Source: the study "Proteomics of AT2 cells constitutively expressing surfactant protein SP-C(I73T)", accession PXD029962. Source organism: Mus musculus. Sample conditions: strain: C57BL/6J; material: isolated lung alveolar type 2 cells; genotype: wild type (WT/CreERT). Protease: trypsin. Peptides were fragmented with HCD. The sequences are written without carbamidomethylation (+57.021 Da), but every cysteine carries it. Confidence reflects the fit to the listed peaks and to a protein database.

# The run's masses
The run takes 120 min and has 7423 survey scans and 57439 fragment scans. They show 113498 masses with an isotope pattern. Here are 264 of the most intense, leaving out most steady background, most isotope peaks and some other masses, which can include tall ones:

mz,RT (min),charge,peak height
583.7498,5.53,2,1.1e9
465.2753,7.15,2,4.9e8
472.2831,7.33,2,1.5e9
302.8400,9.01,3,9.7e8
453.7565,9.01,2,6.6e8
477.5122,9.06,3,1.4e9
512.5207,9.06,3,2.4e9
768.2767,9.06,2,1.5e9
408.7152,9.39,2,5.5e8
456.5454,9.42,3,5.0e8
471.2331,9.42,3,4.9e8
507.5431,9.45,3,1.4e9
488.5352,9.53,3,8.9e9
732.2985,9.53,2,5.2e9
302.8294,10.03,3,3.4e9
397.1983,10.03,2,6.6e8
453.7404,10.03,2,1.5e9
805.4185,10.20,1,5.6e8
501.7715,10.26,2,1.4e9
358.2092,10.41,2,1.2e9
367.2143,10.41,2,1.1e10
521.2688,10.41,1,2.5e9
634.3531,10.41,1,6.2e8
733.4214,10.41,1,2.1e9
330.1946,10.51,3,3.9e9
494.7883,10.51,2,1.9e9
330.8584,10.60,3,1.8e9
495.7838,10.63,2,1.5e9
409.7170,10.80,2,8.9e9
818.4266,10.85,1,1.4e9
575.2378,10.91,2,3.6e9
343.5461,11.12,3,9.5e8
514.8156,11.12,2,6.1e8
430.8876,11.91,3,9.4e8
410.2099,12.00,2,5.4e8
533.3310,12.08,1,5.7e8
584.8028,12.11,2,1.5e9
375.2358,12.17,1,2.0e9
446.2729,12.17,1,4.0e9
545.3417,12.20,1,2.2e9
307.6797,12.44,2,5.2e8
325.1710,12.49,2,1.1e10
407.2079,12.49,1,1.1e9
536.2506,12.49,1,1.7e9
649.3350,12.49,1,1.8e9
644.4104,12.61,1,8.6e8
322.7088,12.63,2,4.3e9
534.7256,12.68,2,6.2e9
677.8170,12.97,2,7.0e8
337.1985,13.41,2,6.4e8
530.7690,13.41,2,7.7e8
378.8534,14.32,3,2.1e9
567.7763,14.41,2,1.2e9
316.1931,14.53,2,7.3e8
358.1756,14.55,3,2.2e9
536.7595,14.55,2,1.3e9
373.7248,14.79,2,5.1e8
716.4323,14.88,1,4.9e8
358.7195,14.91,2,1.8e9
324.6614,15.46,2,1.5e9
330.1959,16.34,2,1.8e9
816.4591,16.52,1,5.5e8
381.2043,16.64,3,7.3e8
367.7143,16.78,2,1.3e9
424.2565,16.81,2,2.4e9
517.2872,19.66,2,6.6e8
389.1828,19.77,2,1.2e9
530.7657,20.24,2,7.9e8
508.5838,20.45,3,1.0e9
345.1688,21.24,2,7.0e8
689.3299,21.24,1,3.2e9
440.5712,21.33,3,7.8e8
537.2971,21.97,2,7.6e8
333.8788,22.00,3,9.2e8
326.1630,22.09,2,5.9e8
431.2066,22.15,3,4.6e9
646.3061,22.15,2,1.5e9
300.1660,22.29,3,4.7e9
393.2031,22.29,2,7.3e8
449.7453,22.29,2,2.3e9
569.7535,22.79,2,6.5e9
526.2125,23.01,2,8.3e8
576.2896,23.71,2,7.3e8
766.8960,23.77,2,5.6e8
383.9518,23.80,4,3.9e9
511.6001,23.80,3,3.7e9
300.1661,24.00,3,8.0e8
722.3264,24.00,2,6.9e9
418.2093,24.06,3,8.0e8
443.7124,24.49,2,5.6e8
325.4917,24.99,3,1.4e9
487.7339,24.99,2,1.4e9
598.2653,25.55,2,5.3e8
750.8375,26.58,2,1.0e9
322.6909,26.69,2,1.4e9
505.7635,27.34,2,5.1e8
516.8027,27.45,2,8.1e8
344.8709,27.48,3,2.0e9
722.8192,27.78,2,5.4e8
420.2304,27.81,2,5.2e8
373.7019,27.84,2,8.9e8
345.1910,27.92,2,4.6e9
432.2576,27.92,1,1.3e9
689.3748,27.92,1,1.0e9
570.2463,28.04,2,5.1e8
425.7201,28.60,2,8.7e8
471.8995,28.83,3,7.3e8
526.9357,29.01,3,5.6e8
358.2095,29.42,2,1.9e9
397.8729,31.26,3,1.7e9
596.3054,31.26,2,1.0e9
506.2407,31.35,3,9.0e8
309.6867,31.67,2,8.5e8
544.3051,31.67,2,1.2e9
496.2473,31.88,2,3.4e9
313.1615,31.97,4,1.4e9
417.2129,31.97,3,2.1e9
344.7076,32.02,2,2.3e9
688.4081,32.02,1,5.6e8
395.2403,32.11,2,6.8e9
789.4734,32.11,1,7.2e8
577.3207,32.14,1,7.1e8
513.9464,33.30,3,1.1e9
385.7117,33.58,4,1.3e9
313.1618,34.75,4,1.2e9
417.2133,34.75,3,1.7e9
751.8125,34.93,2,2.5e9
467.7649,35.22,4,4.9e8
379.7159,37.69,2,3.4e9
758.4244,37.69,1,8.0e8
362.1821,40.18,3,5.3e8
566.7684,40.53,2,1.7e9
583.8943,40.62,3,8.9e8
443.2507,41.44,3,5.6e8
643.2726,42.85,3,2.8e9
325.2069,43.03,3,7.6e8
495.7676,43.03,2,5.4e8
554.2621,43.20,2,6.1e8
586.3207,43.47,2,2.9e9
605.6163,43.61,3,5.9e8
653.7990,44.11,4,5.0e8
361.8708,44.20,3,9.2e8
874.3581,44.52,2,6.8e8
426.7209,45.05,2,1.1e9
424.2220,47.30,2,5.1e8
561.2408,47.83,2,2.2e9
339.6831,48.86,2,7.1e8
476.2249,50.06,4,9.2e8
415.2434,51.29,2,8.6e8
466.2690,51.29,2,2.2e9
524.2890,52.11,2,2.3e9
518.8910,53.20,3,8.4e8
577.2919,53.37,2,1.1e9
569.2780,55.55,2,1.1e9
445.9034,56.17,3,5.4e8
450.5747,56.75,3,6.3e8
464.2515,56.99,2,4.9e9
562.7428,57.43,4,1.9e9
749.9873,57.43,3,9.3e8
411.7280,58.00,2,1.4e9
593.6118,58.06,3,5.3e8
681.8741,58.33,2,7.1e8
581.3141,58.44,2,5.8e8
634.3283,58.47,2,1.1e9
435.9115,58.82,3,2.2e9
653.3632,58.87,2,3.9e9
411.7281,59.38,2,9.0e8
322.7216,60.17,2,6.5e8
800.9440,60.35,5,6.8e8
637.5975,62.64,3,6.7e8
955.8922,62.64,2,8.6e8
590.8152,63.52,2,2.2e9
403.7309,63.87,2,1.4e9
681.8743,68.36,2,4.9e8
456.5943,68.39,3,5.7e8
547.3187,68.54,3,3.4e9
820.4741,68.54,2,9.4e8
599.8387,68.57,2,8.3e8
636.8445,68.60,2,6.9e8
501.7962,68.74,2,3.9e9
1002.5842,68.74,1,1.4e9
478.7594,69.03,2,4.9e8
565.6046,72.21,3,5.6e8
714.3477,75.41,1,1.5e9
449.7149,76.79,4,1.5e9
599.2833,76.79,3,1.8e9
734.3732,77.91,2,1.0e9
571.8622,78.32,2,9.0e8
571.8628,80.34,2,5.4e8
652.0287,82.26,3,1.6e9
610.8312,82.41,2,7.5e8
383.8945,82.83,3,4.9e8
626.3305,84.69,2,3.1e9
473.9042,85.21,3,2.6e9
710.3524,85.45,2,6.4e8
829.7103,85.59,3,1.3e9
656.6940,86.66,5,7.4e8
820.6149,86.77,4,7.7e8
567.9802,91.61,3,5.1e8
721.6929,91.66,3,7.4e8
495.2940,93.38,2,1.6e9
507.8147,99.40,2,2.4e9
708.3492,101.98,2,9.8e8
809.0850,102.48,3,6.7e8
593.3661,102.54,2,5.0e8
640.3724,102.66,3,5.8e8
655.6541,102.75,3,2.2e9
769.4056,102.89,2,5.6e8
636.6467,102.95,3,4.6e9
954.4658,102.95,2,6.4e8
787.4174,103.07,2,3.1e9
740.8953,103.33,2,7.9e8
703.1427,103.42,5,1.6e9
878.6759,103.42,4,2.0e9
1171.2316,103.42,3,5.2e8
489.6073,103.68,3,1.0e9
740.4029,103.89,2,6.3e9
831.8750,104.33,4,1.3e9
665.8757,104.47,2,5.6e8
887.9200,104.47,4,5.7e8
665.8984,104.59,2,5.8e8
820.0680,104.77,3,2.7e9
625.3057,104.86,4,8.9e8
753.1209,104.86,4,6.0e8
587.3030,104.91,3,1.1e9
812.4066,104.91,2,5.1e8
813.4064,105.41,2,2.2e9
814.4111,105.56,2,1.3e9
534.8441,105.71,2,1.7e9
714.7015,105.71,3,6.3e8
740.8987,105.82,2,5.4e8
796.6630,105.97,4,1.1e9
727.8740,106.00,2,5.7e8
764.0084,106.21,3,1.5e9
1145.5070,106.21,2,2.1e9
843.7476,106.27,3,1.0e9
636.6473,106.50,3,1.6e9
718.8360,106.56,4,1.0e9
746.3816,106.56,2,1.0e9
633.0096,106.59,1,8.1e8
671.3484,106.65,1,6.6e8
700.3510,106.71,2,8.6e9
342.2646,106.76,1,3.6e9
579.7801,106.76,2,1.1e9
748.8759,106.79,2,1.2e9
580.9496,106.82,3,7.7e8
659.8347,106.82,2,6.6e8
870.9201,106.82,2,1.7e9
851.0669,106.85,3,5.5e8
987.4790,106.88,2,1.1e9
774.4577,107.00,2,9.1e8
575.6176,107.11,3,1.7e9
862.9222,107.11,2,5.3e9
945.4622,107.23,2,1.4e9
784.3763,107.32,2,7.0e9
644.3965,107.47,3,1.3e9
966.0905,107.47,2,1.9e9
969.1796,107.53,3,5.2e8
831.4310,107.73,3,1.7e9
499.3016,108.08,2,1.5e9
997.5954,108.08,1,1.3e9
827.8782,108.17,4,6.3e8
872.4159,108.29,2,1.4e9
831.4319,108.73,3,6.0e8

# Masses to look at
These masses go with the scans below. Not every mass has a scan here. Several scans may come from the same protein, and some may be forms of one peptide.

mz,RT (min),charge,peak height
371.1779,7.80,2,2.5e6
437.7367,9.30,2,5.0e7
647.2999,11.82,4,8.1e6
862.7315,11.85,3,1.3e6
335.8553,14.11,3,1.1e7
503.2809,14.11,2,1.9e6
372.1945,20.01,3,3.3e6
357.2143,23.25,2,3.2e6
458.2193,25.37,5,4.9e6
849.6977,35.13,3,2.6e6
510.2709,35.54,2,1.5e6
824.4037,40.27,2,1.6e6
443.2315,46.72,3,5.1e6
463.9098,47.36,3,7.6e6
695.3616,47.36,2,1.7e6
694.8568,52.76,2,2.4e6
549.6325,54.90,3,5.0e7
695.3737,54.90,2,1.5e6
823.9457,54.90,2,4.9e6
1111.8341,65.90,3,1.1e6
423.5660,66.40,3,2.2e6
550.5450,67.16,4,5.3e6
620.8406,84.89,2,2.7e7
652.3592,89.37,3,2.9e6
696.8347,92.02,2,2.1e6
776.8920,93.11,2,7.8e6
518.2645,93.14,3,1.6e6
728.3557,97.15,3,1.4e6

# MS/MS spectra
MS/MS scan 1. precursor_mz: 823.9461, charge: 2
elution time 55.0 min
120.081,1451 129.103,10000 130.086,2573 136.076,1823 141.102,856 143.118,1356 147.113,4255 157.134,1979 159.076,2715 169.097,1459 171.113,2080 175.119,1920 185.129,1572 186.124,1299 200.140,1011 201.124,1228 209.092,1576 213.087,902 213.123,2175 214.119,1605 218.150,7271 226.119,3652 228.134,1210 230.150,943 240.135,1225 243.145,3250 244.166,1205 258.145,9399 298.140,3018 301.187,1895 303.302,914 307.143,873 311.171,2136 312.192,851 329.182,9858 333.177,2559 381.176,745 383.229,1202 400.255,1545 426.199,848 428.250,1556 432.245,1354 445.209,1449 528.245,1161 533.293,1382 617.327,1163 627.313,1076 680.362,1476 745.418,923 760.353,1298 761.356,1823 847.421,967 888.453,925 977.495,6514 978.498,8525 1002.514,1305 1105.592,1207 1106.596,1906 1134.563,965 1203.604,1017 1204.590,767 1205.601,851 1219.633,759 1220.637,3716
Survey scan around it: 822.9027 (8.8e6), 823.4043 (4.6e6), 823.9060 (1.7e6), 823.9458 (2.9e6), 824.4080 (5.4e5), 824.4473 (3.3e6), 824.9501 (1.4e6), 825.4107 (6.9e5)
Ions assigned:
ion	m/z
imm(F)	120.081
y1-H2O	129.103
y1-NH3	130.086
internal-PA-CO	141.102
internal-VA-CO	143.118
y1	147.113
b2	159.076
internal-PA	169.097
internal-VA	171.113
internal-VN-CO	186.124
y2-H2O	200.140
y2-NH3	201.124
internal-VN	214.119
y2	218.150
internal-GVA	228.134
a3	230.150
b3-H2O	240.135
internal-NK	243.145
b3	258.145
internal-PAE	298.140
a4	301.187
b4-H2O	311.171
b4	329.182
y3	333.177
a5	400.255
b5	428.250
y4	432.245
internal-PAEF	445.209
y5	533.293
y6	680.362
y9	977.495
y10	1105.592
y11	1219.633
Rank 1: TGVAVNKPAEFTVDAK 99%
Source protein: Filamin-A (Flna, Q8BTM8)

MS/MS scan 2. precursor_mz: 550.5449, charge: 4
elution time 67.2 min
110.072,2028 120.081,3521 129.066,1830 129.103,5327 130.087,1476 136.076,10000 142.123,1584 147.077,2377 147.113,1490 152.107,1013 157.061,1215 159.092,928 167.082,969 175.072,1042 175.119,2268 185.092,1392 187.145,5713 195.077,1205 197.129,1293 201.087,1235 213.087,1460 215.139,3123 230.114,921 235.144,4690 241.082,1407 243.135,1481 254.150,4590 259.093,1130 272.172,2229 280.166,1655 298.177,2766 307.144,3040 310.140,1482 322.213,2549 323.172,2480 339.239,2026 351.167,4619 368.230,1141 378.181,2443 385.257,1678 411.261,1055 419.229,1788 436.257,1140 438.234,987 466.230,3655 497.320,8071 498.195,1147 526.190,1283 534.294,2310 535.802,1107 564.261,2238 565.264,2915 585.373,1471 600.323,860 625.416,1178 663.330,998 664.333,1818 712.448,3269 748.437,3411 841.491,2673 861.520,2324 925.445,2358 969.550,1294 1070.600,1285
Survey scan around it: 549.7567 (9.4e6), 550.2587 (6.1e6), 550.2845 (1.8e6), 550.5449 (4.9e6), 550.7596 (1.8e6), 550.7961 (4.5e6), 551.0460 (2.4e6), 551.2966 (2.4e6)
Ions assigned:
ion	m/z
y1	175.119
a2	187.145
b2-H2O	197.129
b2	215.139
y2	272.172
b3-H2O	298.177
b4-H2O	411.261
y4	497.320
y9^2	535.802
y10^2	600.323
y5	625.416
y6	712.448
y7	841.491
y8	969.550
y9	1070.600
Rank 1: LTTIIEEAEETQESKPKPR 99%
Source protein: Epiplakin (Eppk1, Q8R0W0)
Another precursor seems to contribute: YVDSEGHLYTVPIR [z=3] - y3 385.257, y5 585.373, y6 748.437, y7 861.520

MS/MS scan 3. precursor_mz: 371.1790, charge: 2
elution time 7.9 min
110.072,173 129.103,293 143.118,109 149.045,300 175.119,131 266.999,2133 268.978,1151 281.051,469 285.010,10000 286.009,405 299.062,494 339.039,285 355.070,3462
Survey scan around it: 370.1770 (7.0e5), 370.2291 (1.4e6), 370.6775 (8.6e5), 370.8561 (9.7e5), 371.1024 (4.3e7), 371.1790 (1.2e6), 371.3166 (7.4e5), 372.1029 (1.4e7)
Ions assigned:
ion	m/z
imm(H)	110.072
y1-H2O	129.103
Rank 1: PSHDASK 50%
Source protein: Filamin-A (Flna, Q8BTM8) (or a close relative), if the peptide is right

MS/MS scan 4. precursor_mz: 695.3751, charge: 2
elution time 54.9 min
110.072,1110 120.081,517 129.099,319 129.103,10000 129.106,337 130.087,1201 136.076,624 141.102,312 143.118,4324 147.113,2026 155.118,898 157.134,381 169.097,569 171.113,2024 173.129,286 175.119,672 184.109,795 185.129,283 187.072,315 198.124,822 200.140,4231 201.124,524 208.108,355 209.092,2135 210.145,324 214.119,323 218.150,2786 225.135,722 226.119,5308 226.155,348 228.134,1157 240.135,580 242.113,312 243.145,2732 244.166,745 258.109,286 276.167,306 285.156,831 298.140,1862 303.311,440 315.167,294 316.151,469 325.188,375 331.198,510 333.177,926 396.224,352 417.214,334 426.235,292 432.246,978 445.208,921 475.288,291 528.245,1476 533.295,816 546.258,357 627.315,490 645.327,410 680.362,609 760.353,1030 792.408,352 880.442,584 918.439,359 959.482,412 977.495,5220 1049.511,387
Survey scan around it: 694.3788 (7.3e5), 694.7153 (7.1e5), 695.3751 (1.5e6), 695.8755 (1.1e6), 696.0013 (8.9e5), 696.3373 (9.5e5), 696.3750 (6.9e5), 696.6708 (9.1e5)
Compared with scan 1, this peptide measures about 257.14 Da lighter. The two peak together, so the shorter may have broken off the longer in the ion source. Shared peaks include scan 1's y1, y2, y3, y4, y5, y6 and y9. Shifted by that mass: that scan's b5 to 171.113 (b2 here).
Ions assigned:
ion	m/z
imm(F)	120.081
y1-H2O	129.103
y1-NH3	130.087
a2	143.118
y1	147.113
b2	171.113
y2-H2O	200.140
y2-NH3	201.124
y2	218.150
b3	285.156
internal-PAE	298.140
y3-H2O	315.167
y3-NH3	316.151
y3	333.177
b4-NH3	396.224
internal-KPAE	426.235
y4	432.246
internal-PAEF	445.208
y5	533.295
internal-PAEFT	546.258
internal-PAEFTV	645.327
y6	680.362
y8	880.442
y9-H2O	959.482
y9	977.495
Rank 1: AVNKPAEFTVDAK 99%
Source protein: Filamin-A (Flna, Q8BTM8)

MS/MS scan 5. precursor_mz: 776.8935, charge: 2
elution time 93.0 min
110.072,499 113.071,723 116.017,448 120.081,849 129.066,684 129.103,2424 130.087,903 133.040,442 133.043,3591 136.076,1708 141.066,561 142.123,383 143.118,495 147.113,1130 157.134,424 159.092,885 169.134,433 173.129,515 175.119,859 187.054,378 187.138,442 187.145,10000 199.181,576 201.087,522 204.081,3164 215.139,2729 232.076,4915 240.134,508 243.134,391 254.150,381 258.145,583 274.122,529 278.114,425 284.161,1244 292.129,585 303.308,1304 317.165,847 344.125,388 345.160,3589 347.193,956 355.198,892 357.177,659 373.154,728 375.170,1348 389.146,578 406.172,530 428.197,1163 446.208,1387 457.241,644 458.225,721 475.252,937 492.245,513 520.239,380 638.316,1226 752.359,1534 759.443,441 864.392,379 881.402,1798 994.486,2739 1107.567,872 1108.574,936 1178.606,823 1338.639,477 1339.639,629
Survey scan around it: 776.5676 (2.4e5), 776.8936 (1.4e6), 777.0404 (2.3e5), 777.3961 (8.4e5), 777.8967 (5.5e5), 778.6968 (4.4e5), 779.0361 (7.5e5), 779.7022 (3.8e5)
Ions assigned:
ion	m/z
y1-H2O	129.103
y1-NH3	130.087
imm(C(cam))	133.043
imm(Y)	136.076
y1	147.113
a2	187.145
internal-AE	201.087
internal-CA-CO	204.081
b2	215.139
internal-CA	232.076
internal-LE	243.134
y2-H2O	258.145
internal-IC	274.122
internal-NY	278.114
internal-YQ	292.129
internal-ICA	345.160
y3	347.193
internal-LEN	357.177
b3	375.170
internal-NYQ	406.172
b4-H2O	428.197
b4	446.208
y4-H2O	457.241
y4-NH3	458.225
y4	475.252
internal-LENY	520.239
y5	638.316
y6	752.359
y7	881.402
y8	994.486
y9	1107.567
y9+i	1108.574
y10	1178.606
y11	1338.639
y11+i	1339.639
Rank 1: TICAILENYQAEK 99%
Source protein: Serine--tRNA ligase, cytoplasmic (Sars1, P26638)

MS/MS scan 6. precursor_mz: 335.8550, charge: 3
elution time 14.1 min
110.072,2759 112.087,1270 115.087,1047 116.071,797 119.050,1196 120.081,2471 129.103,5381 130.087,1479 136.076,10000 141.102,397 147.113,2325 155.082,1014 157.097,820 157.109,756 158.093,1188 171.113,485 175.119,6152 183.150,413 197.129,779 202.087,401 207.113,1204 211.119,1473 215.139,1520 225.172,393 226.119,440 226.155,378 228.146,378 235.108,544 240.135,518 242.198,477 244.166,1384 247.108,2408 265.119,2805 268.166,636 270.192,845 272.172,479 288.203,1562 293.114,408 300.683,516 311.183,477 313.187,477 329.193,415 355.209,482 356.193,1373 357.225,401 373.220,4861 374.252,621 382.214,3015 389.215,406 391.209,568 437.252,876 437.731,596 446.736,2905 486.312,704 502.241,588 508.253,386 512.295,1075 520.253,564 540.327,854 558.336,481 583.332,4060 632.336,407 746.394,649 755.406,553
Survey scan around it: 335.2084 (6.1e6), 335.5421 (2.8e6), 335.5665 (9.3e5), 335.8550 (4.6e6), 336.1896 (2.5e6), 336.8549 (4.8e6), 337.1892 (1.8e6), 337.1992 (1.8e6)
Ions assigned:
ion	m/z
imm(R-NH3)	112.087
imm(Y)	136.076
y1-H2O	157.109
y1-NH3	158.093
y1	175.119
internal-YA-CO	207.113
a2	215.139
internal-AR	228.146
internal-YA	235.108
internal-EY-CO	265.119
internal-EY	293.114
y5^2	300.683
y3-H2O	355.209
y3-NH3	356.193
y3	373.220
y6^2	382.214
internal-YAR	391.209
y7-H2O^2	437.731
y7^2	446.736
y4-NH3	512.295
internal-EYAR	520.253
y5-NH3	583.332
y6-NH3	746.394
Rank 1: IEYARPTR 99%
Source protein: Heterogeneous nuclear ribonucleoprotein L-like (Hnrnpll, Q921F4)

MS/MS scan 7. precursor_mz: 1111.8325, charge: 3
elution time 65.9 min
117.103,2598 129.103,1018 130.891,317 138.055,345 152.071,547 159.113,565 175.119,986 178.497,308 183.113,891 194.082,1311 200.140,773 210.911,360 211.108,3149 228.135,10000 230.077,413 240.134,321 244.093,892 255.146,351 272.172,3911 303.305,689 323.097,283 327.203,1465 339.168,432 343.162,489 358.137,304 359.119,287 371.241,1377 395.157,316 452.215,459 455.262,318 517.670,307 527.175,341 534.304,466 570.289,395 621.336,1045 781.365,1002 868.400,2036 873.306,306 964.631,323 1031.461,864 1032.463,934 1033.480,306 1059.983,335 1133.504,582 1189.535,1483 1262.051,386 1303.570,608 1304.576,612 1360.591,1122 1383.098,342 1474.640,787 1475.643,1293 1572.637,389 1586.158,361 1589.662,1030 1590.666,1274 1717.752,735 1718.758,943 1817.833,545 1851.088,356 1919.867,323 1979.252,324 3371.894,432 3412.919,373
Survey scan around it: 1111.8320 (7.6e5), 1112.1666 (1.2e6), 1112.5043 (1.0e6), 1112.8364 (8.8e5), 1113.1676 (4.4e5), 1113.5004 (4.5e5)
Ions assigned:
ion	m/z
y1	175.119
a2	200.140
b2-NH3	211.108
b2	228.135
internal-DN	230.077
internal-QD	244.093
y2-NH3	255.146
y2	272.172
b3	327.203
internal-VQD	343.162
internal-QDN	358.137
internal-DNE	359.119
y3	371.241
b4	455.262
y4	534.304
b5	570.289
y5	621.336
y6	781.365
y7	868.400
y8	1031.461
y8+i	1032.463
y10	1189.535
y11	1303.570
y11+i	1304.576
y12	1360.591
y13	1474.640
y13+i	1475.643
y14-NH3	1572.637
y14	1589.662
y14+i	1590.666
y15	1717.752
y15+i	1718.758
Rank 1: VQVQDNEGCSVEATVKDNGNGTYSCSYVPR 99%
Source protein: Filamin-A (Flna, Q8BTM8)

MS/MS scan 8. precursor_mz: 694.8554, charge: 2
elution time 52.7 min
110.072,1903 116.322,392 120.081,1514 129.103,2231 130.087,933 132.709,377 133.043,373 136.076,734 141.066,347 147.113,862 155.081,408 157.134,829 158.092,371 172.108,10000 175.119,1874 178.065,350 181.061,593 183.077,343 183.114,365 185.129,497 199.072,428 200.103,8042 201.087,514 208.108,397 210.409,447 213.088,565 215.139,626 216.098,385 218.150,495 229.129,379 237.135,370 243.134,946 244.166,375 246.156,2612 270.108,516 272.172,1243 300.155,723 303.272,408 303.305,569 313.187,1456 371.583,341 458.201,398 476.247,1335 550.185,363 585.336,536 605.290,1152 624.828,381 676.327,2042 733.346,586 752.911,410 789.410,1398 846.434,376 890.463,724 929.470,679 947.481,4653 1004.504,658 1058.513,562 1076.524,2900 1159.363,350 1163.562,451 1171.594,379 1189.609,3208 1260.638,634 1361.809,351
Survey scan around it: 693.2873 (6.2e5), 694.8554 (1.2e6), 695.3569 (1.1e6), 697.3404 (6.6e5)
Ions assigned:
ion	m/z
internal-AL-CO	157.134
y1-NH3	158.092
a3	172.108
y1	175.119
internal-AL	185.129
b3	200.103
y2	272.172
b4	313.187
y10-H2O	1171.594
y11	1260.638
Rank 1: GAALQQTQAPEPR with a sodium ion in place of a proton (+21.982 Da); the site is not settled 25%
Source protein: Microtubule-associated protein 1A (Map1a, Q9QYR6), if the peptide is right

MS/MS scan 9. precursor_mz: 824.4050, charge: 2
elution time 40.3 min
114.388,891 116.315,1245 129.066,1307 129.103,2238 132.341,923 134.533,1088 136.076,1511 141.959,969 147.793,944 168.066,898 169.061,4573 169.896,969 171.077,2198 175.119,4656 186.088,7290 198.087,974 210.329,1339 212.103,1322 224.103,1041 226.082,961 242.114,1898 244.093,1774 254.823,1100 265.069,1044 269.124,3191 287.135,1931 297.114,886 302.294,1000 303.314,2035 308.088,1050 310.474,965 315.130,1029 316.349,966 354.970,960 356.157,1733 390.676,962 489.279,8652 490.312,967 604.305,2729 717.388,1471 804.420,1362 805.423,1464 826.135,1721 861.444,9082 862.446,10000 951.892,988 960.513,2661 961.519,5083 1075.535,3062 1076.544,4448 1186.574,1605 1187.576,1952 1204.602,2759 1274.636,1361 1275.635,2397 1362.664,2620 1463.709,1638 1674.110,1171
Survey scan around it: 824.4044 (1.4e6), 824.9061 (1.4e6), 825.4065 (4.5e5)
Ions assigned:
ion	m/z
b2-NH3	169.061
y1	175.119
b2	186.088
internal-QD	244.093
b3-H2O	269.124
b3	287.135
internal-AQD	315.130
b4-H2O	356.157
y4	489.279
y5	604.305
y6	717.388
y7	804.420
y8	861.444
y8+i	862.446
y9	960.513
y10	1075.535
y11-NH3	1186.574
y11-NH3+i	1187.576
y12	1274.636
Rank 1: GQTSAQDVGSLDSVQR 99%
Source protein: Epiplakin (Eppk1, Q8R0W0)

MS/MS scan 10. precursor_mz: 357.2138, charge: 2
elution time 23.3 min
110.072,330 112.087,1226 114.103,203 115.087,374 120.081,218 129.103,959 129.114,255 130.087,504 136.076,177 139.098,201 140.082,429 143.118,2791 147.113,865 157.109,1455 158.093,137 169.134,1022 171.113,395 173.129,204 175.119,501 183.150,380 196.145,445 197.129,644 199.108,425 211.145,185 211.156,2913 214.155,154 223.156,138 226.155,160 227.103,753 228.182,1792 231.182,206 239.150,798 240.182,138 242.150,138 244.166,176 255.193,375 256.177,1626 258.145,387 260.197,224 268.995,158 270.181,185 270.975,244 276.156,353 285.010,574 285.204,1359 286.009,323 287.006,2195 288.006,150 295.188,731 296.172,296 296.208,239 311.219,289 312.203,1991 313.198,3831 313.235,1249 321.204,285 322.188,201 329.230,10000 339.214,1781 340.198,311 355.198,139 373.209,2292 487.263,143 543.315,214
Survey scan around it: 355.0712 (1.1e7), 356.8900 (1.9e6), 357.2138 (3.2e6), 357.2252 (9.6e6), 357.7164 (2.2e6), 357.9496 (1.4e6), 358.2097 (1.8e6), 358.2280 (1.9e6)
Ions assigned:
ion	m/z
y1-H2O	129.103
y1-NH3	130.087
a2	143.118
y1	147.113
b2	171.113
a3	214.155
b3	242.150
y2-H2O	258.145
y2	276.156
y3-H2O	355.198
y3	373.209
y5	543.315
Rank 1: GIAVPEK 95%
Source protein: Serine--tRNA ligase, cytoplasmic (Sars1, P26638)

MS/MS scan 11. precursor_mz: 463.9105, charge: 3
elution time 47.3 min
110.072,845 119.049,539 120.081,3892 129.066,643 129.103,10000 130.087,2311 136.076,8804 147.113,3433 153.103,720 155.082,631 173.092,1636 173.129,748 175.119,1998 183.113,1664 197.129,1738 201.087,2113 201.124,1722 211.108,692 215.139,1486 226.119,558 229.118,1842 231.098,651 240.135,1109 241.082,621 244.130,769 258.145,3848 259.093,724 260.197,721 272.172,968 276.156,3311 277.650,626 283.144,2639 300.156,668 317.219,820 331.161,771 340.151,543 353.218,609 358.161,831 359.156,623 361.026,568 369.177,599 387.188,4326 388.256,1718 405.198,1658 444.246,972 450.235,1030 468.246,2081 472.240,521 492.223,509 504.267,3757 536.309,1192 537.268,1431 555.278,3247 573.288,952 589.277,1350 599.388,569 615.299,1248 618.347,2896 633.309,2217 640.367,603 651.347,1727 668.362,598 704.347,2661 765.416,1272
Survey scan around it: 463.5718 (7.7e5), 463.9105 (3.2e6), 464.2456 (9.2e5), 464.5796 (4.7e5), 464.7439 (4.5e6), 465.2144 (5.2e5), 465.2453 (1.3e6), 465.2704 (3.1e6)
Ions assigned:
ion	m/z
y1-H2O	129.103
y1-NH3	130.087
y1	147.113
a2	215.139
y2-H2O	258.145
y2	276.156
internal-AEV	300.156
internal-KDS	331.161
internal-EVE-H2O	340.151
b3-H2O	353.218
internal-EVE	358.161
y3-H2O	387.188
y3	405.198
internal-IKDS	444.246
b4-H2O	468.246
y4	504.267
b5-H2O	555.278
b5	573.288
y5-H2O	615.299
y5	633.309
b6-H2O	668.362
y6	704.347
Rank 1: EIKDSLAEVEEK 99%
Source protein: Leucine-rich repeat flightless-interacting protein 1 (Lrrfip1, Q3UZ39)

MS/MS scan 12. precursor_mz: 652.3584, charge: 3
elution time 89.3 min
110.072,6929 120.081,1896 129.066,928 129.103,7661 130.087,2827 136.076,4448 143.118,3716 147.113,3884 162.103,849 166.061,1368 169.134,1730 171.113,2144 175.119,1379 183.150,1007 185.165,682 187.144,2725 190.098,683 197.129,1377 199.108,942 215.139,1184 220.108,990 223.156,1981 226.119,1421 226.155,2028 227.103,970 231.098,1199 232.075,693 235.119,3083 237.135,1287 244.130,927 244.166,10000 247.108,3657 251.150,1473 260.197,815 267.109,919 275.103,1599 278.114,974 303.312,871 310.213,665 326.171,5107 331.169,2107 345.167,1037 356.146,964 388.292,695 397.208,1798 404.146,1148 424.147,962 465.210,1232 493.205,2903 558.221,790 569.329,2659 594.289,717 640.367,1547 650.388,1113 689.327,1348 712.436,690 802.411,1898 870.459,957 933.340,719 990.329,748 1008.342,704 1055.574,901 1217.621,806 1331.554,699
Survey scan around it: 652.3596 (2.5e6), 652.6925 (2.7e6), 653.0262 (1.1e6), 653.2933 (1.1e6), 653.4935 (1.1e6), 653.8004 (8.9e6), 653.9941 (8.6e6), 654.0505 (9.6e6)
Ions assigned:
ion	m/z
imm(H)	110.072
imm(F)	120.081
y1-H2O	129.103
y1-NH3	130.087
y1	147.113
b3-H2O^2	190.098
b3^2	199.108
y2-H2O	226.119
y2-NH3	227.103
y2	244.130
b3	397.208
y7	802.411
b8	870.459
Rank 1: KHMVFLGGAVLADIMKD(-18.01)K 40%
Source protein: Actin-related protein 2 (Actr2, P61161), if the peptide is right

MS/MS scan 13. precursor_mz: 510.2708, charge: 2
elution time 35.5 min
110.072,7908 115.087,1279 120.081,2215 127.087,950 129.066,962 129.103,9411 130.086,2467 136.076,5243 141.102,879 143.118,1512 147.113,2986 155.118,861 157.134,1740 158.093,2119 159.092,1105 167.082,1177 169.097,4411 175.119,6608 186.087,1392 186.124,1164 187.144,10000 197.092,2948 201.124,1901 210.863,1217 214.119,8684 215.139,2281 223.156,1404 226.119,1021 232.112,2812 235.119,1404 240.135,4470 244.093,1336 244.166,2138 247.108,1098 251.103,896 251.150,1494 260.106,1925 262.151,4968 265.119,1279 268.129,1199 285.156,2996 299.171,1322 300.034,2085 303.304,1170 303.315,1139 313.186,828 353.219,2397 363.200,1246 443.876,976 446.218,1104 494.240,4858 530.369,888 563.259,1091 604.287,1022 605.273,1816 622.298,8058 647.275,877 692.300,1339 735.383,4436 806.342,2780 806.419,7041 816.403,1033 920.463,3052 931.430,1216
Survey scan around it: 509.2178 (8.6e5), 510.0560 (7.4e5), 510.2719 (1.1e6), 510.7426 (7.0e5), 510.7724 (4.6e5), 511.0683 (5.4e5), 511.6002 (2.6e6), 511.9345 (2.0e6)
Ions assigned:
ion	m/z
y1-NH3	158.093
y1	175.119
a2	186.124
b2-NH3	197.092
b2	214.119
b3-NH3	268.129
b3	285.156
internal-NAL	299.171
internal-ALQ	313.186
y3	363.200
y4	494.240
y5-H2O	604.287
y5-NH3	605.273
y5	622.298
y6	735.383
y7	806.419
y8	920.463
Rank 1: VNALQMSTR 99%
Source protein: Centrosomal protein of 128 kDa (Cep128, Q8BI22)

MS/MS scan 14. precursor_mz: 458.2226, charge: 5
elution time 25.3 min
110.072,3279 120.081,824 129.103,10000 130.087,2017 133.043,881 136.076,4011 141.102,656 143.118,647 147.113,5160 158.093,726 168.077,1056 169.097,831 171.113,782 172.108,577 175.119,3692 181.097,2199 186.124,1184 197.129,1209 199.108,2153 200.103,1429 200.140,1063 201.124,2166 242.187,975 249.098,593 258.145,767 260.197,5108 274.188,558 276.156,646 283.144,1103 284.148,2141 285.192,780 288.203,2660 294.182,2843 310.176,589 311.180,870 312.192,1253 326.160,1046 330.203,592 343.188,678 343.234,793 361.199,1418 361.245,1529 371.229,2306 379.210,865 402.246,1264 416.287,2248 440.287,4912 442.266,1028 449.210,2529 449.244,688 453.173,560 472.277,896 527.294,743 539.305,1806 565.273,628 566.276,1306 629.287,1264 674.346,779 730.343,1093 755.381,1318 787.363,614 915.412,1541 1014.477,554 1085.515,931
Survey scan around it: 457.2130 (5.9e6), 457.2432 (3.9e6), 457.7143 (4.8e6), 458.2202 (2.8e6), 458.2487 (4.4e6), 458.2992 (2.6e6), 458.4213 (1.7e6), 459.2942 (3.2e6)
Ions assigned:
ion	m/z
imm(H)	110.072
imm(C(cam))	133.043
imm(Y)	136.076
b3-H2O^2	141.102
a2	143.118
y1-NH3	158.093
b2	171.113
y1	175.119
y2	274.188
internal-GKV	285.192
y5-NH3^2	326.160
y3	402.246
y4	539.305
b16^3	629.287
y6	755.381
y7	915.412
y8	1014.477
y9	1085.515
Rank 1: IGKVDCTQHYAVCSEHQVR 99%
Source protein: Thioredoxin domain-containing protein 5 (Txndc5, Q91W90)

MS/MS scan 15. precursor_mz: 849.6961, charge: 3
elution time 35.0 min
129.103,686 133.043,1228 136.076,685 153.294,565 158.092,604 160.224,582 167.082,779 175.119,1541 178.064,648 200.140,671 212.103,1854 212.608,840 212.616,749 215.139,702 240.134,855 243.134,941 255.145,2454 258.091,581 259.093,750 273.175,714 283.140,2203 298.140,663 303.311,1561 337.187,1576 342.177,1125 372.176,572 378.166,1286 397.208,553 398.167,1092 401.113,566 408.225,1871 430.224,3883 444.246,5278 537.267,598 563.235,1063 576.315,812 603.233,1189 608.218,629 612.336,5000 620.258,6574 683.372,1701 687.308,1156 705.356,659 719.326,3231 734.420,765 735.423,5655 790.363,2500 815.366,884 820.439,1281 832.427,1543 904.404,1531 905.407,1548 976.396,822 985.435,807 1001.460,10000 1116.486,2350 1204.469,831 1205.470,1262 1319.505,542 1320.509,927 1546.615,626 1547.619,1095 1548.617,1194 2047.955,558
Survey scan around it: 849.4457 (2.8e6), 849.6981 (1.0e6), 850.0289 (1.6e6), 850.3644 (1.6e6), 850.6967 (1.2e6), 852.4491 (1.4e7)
Ions assigned:
ion	m/z
imm(C(cam))	133.043
y1-NH3	158.092
y1	175.119
internal-PNA	283.140
internal-NAVG	342.177
internal-DPNA	398.167
b3	430.224
y4	563.235
y5-NH3	603.233
y5	620.258
b5	687.308
y6	719.326
y7	790.363
b6	815.366
y8	904.404
y8+i	905.407
y9	1001.460
y10	1116.486
b9	1204.469
b12	1546.615
b12+i	1547.619
b12+2i	1548.617
Rank 1: LCRPCQCNDNIDPNAVGNCNR 99%
Source protein: Laminin subunit gamma-1 (Lamc1, P02468)

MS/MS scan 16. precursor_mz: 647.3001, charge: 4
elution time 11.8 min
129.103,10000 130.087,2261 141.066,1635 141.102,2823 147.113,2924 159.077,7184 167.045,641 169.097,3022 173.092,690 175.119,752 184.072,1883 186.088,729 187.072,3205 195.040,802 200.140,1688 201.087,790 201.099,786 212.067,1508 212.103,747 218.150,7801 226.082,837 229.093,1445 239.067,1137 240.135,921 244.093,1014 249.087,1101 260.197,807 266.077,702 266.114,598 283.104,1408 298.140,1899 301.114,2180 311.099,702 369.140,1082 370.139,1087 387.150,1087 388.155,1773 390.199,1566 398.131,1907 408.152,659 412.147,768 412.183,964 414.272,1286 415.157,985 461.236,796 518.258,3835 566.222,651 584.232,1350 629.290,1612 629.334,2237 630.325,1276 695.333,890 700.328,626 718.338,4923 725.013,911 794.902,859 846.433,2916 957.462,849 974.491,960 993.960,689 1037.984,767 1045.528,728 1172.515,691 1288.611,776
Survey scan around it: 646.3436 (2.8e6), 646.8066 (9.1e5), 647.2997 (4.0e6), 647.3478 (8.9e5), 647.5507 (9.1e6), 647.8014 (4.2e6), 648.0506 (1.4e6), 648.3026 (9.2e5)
Ions assigned:
ion	m/z
y1-H2O	129.103
y1-NH3	130.087
internal-PA-CO	141.102
y1	147.113
a2	159.077
internal-PA	169.097
internal-AE-CO	173.092
internal-AN	186.088
b2	187.072
y2-H2O	200.140
internal-AE	201.087
internal-NN-CO	201.099
internal-NP	212.103
y2	218.150
internal-EN-H2O	226.082
internal-NN	229.093
internal-EN	244.093
b3-H2O	283.104
internal-PAE	298.140
b3	301.114
y4	390.199
b4-NH3	398.131
internal-NPAE	412.183
b4	415.157
y5	461.236
y6	518.258
b6-NH3	566.222
internal-PAENGD	584.232
y7-H2O	629.290
y14^2	695.333
y8-H2O	700.328
y8	718.338
y16^2	794.902
y9	846.433
y10-NH3	957.462
y10	974.491
y20-NH3^2	993.960
y21^2	1037.984
y11	1045.528
y13	1288.611
Rank 1: DANNPAENGDAKTDQAQKAEGAGDAK 99%
Source protein: Non-histone chromosomal protein HMG-17 (Hmgn2, P09602)

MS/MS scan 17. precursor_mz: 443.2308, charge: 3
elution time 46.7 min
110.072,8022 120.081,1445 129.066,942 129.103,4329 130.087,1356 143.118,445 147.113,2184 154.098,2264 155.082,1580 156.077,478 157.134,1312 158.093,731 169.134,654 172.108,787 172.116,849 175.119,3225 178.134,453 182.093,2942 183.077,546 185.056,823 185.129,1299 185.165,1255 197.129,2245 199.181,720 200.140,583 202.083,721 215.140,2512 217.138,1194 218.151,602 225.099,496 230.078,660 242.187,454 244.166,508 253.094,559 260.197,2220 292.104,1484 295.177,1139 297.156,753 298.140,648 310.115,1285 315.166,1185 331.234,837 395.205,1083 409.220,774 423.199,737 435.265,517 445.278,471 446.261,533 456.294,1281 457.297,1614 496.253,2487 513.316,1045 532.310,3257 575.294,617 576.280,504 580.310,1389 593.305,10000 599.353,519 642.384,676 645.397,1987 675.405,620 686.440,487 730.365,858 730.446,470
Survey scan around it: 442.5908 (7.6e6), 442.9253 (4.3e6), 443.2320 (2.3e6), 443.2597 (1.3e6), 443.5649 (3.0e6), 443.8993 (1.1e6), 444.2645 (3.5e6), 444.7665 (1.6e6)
Ions assigned:
ion	m/z
imm(H)	110.072
imm(F)	120.081
internal-AI-CO	157.134
y1-NH3	158.093
a2	172.108
y1	175.119
b2-H2O	182.093
b2-NH3	183.077
internal-AI	185.129
internal-DH-CO	225.099
internal-DH	253.094
b3-H2O	295.177
y5^2	297.156
internal-GDH	310.115
y3	409.220
y7^2	423.199
y4	496.253
y5-H2O	575.294
y5-NH3	576.280
b6-H2O	580.310
y5	593.305
y6	730.365
Rank 1: QAILGDHPSSFR 99%
Source protein: Heterogeneous nuclear ribonucleoprotein L-like (Hnrnpll, Q921F4)

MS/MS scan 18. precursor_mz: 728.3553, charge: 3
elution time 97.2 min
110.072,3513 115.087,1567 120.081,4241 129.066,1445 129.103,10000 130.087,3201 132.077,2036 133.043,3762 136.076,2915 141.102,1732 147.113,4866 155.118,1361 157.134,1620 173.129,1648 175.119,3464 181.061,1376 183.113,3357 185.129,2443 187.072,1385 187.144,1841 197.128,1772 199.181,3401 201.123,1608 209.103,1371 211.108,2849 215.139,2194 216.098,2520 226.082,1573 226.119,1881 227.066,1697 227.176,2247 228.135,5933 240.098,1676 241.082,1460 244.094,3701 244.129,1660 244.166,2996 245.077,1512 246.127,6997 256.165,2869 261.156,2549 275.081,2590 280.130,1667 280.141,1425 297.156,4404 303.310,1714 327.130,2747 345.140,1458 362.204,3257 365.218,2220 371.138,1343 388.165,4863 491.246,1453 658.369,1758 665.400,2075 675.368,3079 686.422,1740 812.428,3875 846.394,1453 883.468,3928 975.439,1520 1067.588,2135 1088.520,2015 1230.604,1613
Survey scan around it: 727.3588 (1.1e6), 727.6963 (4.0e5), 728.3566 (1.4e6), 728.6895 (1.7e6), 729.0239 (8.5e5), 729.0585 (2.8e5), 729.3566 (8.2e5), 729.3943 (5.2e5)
Ions assigned:
ion	m/z
imm(H)	110.072
y1-H2O	129.103
y1-NH3	130.087
imm(C(cam))	133.043
y1	147.113
b2-NH3	211.108
internal-EGG-H2O	226.082
b2	228.135
internal-EGG	244.094
y2-NH3	244.129
y4^2	246.127
internal-AIA	256.165
y2	261.156
internal-AHA	280.141
internal-ETN-H2O	327.130
internal-ETN	345.140
y3	362.204
b3-NH3	371.138
b3	388.165
y4	491.246
y6	675.368
y7	812.428
y8	883.468
y10	1067.588
Rank 1: LNCIEDEGGQAIAHALETNK 99%
Source protein: Dynein regulatory complex subunit 5 (Tcte1, A6H639)

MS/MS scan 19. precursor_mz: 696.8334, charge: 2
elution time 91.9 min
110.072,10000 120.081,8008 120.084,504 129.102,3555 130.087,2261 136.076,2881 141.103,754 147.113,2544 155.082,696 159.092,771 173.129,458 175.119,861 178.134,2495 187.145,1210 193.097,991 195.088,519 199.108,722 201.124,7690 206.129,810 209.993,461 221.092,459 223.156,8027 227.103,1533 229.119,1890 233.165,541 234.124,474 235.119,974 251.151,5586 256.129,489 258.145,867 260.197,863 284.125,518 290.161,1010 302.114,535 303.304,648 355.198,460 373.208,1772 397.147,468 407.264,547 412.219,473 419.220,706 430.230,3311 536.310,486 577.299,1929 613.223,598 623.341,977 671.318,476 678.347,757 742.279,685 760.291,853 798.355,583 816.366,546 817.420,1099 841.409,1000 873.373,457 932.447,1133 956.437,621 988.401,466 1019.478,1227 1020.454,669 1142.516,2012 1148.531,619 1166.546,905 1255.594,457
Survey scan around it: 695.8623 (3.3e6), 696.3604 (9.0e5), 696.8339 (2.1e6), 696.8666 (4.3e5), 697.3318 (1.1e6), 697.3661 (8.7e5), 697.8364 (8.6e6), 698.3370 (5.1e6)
Ions assigned:
ion	m/z
imm(H)	110.072
imm(F)	120.081
y1-H2O	129.102
y1-NH3	130.087
imm(Y)	136.076
y1	147.113
internal-GP	155.082
imm(W)	159.092
internal-PE-CO	199.108
a2	223.156
internal-PE	227.103
b2	251.151
y2-H2O	258.145
internal-GPE	284.125
internal-WD	302.114
y3-H2O	355.198
y3	373.208
y4-H2O	412.219
b3-H2O	419.220
y4	430.230
y5	577.299
y6	678.347
b6-H2O	798.355
b6	816.366
y7	841.409
y8	956.437
b8	1020.454
y9	1142.516
y10	1255.594
Rank 1: HLWDYTFGPEK 99%
Source protein: Actin-related protein 2 (Actr2, P61161)

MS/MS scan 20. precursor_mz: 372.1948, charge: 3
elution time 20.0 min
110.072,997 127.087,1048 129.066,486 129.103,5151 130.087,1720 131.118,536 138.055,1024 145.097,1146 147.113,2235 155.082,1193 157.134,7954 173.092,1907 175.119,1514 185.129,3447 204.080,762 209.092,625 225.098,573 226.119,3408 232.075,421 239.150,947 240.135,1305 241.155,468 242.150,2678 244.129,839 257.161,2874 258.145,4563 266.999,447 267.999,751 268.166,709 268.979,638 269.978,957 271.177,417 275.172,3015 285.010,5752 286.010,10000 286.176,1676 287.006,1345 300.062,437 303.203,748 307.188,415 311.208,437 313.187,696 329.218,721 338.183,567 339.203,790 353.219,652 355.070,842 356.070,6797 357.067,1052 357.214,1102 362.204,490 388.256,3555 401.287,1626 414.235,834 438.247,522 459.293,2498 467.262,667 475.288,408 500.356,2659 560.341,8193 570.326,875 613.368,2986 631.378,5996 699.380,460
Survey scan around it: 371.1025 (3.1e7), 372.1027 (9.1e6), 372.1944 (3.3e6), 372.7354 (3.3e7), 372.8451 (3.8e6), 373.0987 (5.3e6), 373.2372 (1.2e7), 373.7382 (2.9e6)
Ions assigned:
ion	m/z
imm(H)	110.072
y1-H2O	129.103
y1-NH3	130.087
y1	147.113
y3-NH3^2	173.092
a2	204.080
b2	232.075
y3	362.204
y4	475.288
y6	699.380
Rank 1: ACALSHINTK 90%
Source protein: Quinone oxidoreductase-like protein 1 (Cryzl1, Q921W4)
Another precursor seems to contribute: LATALQK [z=2] - b2 185.129, y2 275.172, b3 286.176, b4 357.214, y3 388.256, y4 459.293, y5 560.341, y6 631.378

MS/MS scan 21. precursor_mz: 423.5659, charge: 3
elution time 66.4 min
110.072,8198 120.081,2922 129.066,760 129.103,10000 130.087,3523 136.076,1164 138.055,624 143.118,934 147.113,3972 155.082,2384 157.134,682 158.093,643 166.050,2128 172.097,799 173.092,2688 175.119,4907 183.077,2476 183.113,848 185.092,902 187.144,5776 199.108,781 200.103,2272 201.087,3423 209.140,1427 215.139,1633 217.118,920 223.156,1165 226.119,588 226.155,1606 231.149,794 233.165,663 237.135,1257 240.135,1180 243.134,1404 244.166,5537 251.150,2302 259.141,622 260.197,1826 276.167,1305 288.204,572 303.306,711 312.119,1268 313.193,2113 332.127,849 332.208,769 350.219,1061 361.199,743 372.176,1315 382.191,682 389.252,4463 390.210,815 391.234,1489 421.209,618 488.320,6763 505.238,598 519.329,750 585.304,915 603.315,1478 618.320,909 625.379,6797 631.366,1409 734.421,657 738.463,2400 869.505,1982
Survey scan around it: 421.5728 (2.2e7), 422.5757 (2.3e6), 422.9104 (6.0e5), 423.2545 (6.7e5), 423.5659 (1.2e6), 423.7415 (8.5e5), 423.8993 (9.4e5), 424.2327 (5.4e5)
Ions assigned:
ion	m/z
imm(H)	110.072
y1-NH3	158.093
y1	175.119
b2-NH3	183.077
b2	200.103
y2-NH3	259.141
y2	276.167
y5^2	313.193
internal-AEM	332.127
internal-LHV	350.219
internal-MLH	382.191
y3	389.252
y4	488.320
y5	625.379
y6	738.463
y7	869.505
Rank 1: AQAEMLHVLTR 99%
Source protein: Sphingomyelin phosphodiesterase 2 (Smpd2, O70572)

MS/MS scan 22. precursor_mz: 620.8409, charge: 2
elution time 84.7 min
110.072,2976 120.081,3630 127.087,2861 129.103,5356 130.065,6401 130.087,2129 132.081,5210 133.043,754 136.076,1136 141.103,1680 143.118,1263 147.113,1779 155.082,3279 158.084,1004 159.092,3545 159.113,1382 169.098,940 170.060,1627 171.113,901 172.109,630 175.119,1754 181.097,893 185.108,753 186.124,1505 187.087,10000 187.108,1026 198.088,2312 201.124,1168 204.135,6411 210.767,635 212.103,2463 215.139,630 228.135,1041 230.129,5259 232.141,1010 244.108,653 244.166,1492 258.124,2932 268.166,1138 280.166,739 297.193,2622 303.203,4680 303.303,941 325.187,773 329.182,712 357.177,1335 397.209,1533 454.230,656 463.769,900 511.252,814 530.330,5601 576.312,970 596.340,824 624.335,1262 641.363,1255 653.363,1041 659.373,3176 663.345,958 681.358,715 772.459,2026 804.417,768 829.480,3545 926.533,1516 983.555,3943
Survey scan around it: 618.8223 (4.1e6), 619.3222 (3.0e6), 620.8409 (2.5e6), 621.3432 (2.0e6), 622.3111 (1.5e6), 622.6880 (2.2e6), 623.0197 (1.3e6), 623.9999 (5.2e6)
Ions assigned:
ion	m/z
y1-H2O	129.103
y1-NH3	130.087
y1	147.113
imm(W)	159.092
y2-H2O	186.124
y2-NH3	187.108
y2	204.135
internal-GPG	212.103
internal-GGI	228.135
a2	230.129
b2	258.124
internal-PGL	268.166
y3	303.203
internal-GPGL	325.187
internal-GLEG	357.177
internal-PGLE	397.209
internal-PGLEG	454.230
y10^2	463.769
internal-PGLEGG	511.252
y6	530.330
y12-H2O^2	576.312
y7-H2O	641.363
y7	659.373
y8	772.459
y9	829.480
y10	926.533
y11	983.555
Rank 1: AWGPGLEGGIVGK 99%
Source protein: Filamin-A (Flna, Q8BTM8)

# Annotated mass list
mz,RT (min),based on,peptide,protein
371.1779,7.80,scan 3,PSHDASK (uncertain),"Flna (or a close relative), if the peptide is right"
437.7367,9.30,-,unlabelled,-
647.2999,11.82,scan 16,DANNPAENGDAKTDQAQKAEGAGDAK,Hmgn2
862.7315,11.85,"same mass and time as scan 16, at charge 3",DANNPAENGDAKTDQAQKAEGAGDAK,Hmgn2
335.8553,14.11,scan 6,IEYARPTR,Hnrnpll
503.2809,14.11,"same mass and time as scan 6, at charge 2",IEYARPTR,Hnrnpll
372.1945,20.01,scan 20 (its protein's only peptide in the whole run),ACALSHINTK,Cryzl1 (rests on one peptide)
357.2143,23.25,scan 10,GIAVPEK,Sars1
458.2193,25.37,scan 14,IGKVDCTQHYAVCSEHQVR,Txndc5
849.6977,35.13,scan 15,LCRPCQCNDNIDPNAVGNCNR,Lamc1
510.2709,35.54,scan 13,VNALQMSTR,Cep128
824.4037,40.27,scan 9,GQTSAQDVGSLDSVQR,Eppk1
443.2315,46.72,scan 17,QAILGDHPSSFR,Hnrnpll
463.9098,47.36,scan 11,EIKDSLAEVEEK,Lrrfip1
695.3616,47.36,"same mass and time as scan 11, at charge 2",EIKDSLAEVEEK,Lrrfip1
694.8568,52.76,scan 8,GAALQQTQAPEPR with a sodium ion in place of a proton (+21.982 Da) (unlocalised) (only a guess),"Map1a, if the peptide is right"
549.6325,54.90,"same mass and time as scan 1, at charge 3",TGVAVNKPAEFTVDAK,Flna
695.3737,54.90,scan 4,AVNKPAEFTVDAK,Flna
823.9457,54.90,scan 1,TGVAVNKPAEFTVDAK,Flna
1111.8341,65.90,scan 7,VQVQDNEGCSVEATVKDNGNGTYSCSYVPR,Flna
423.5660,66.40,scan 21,AQAEMLHVLTR,Smpd2
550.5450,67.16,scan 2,LTTIIEEAEETQESKPKPR,Eppk1
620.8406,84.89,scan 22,AWGPGLEGGIVGK,Flna
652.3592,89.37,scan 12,KHMVFLGGAVLADIMKD(-18.01)K (only a guess),"Actr2, if the peptide is right"
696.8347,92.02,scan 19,HLWDYTFGPEK,Actr2
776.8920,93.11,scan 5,TICAILENYQAEK,Sars1
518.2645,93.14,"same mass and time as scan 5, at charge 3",TICAILENYQAEK,Sars1
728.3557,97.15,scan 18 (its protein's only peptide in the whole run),LNCIEDEGGQAIAHALETNK,Tcte1 (rests on one peptide)

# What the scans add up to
- Scans 1, 4, 7 and 22: 4 peptides of Filamin-A (Flna, Q8BTM8). These scans cover residues 581-593, 685-700 and 709-738 of its 2647 residues. Scan 3 may belong here too.
- Scans 2 and 9: 2 peptides of Epiplakin (Eppk1, Q8R0W0). These scans cover residues 597-612 and 2571-2589 of its 6548 residues.
- Scans 5 and 10: 2 peptides of Serine--tRNA ligase, cytoplasmic (Sars1, P26638). These scans cover residues 436-455 of its 512 residues.
- Scans 6 and 17: 2 peptides of Heterogeneous nuclear ribonucleoprotein L-like (Hnrnpll, Q921F4). These scans cover residues 288-295 and 325-336 of its 591 residues.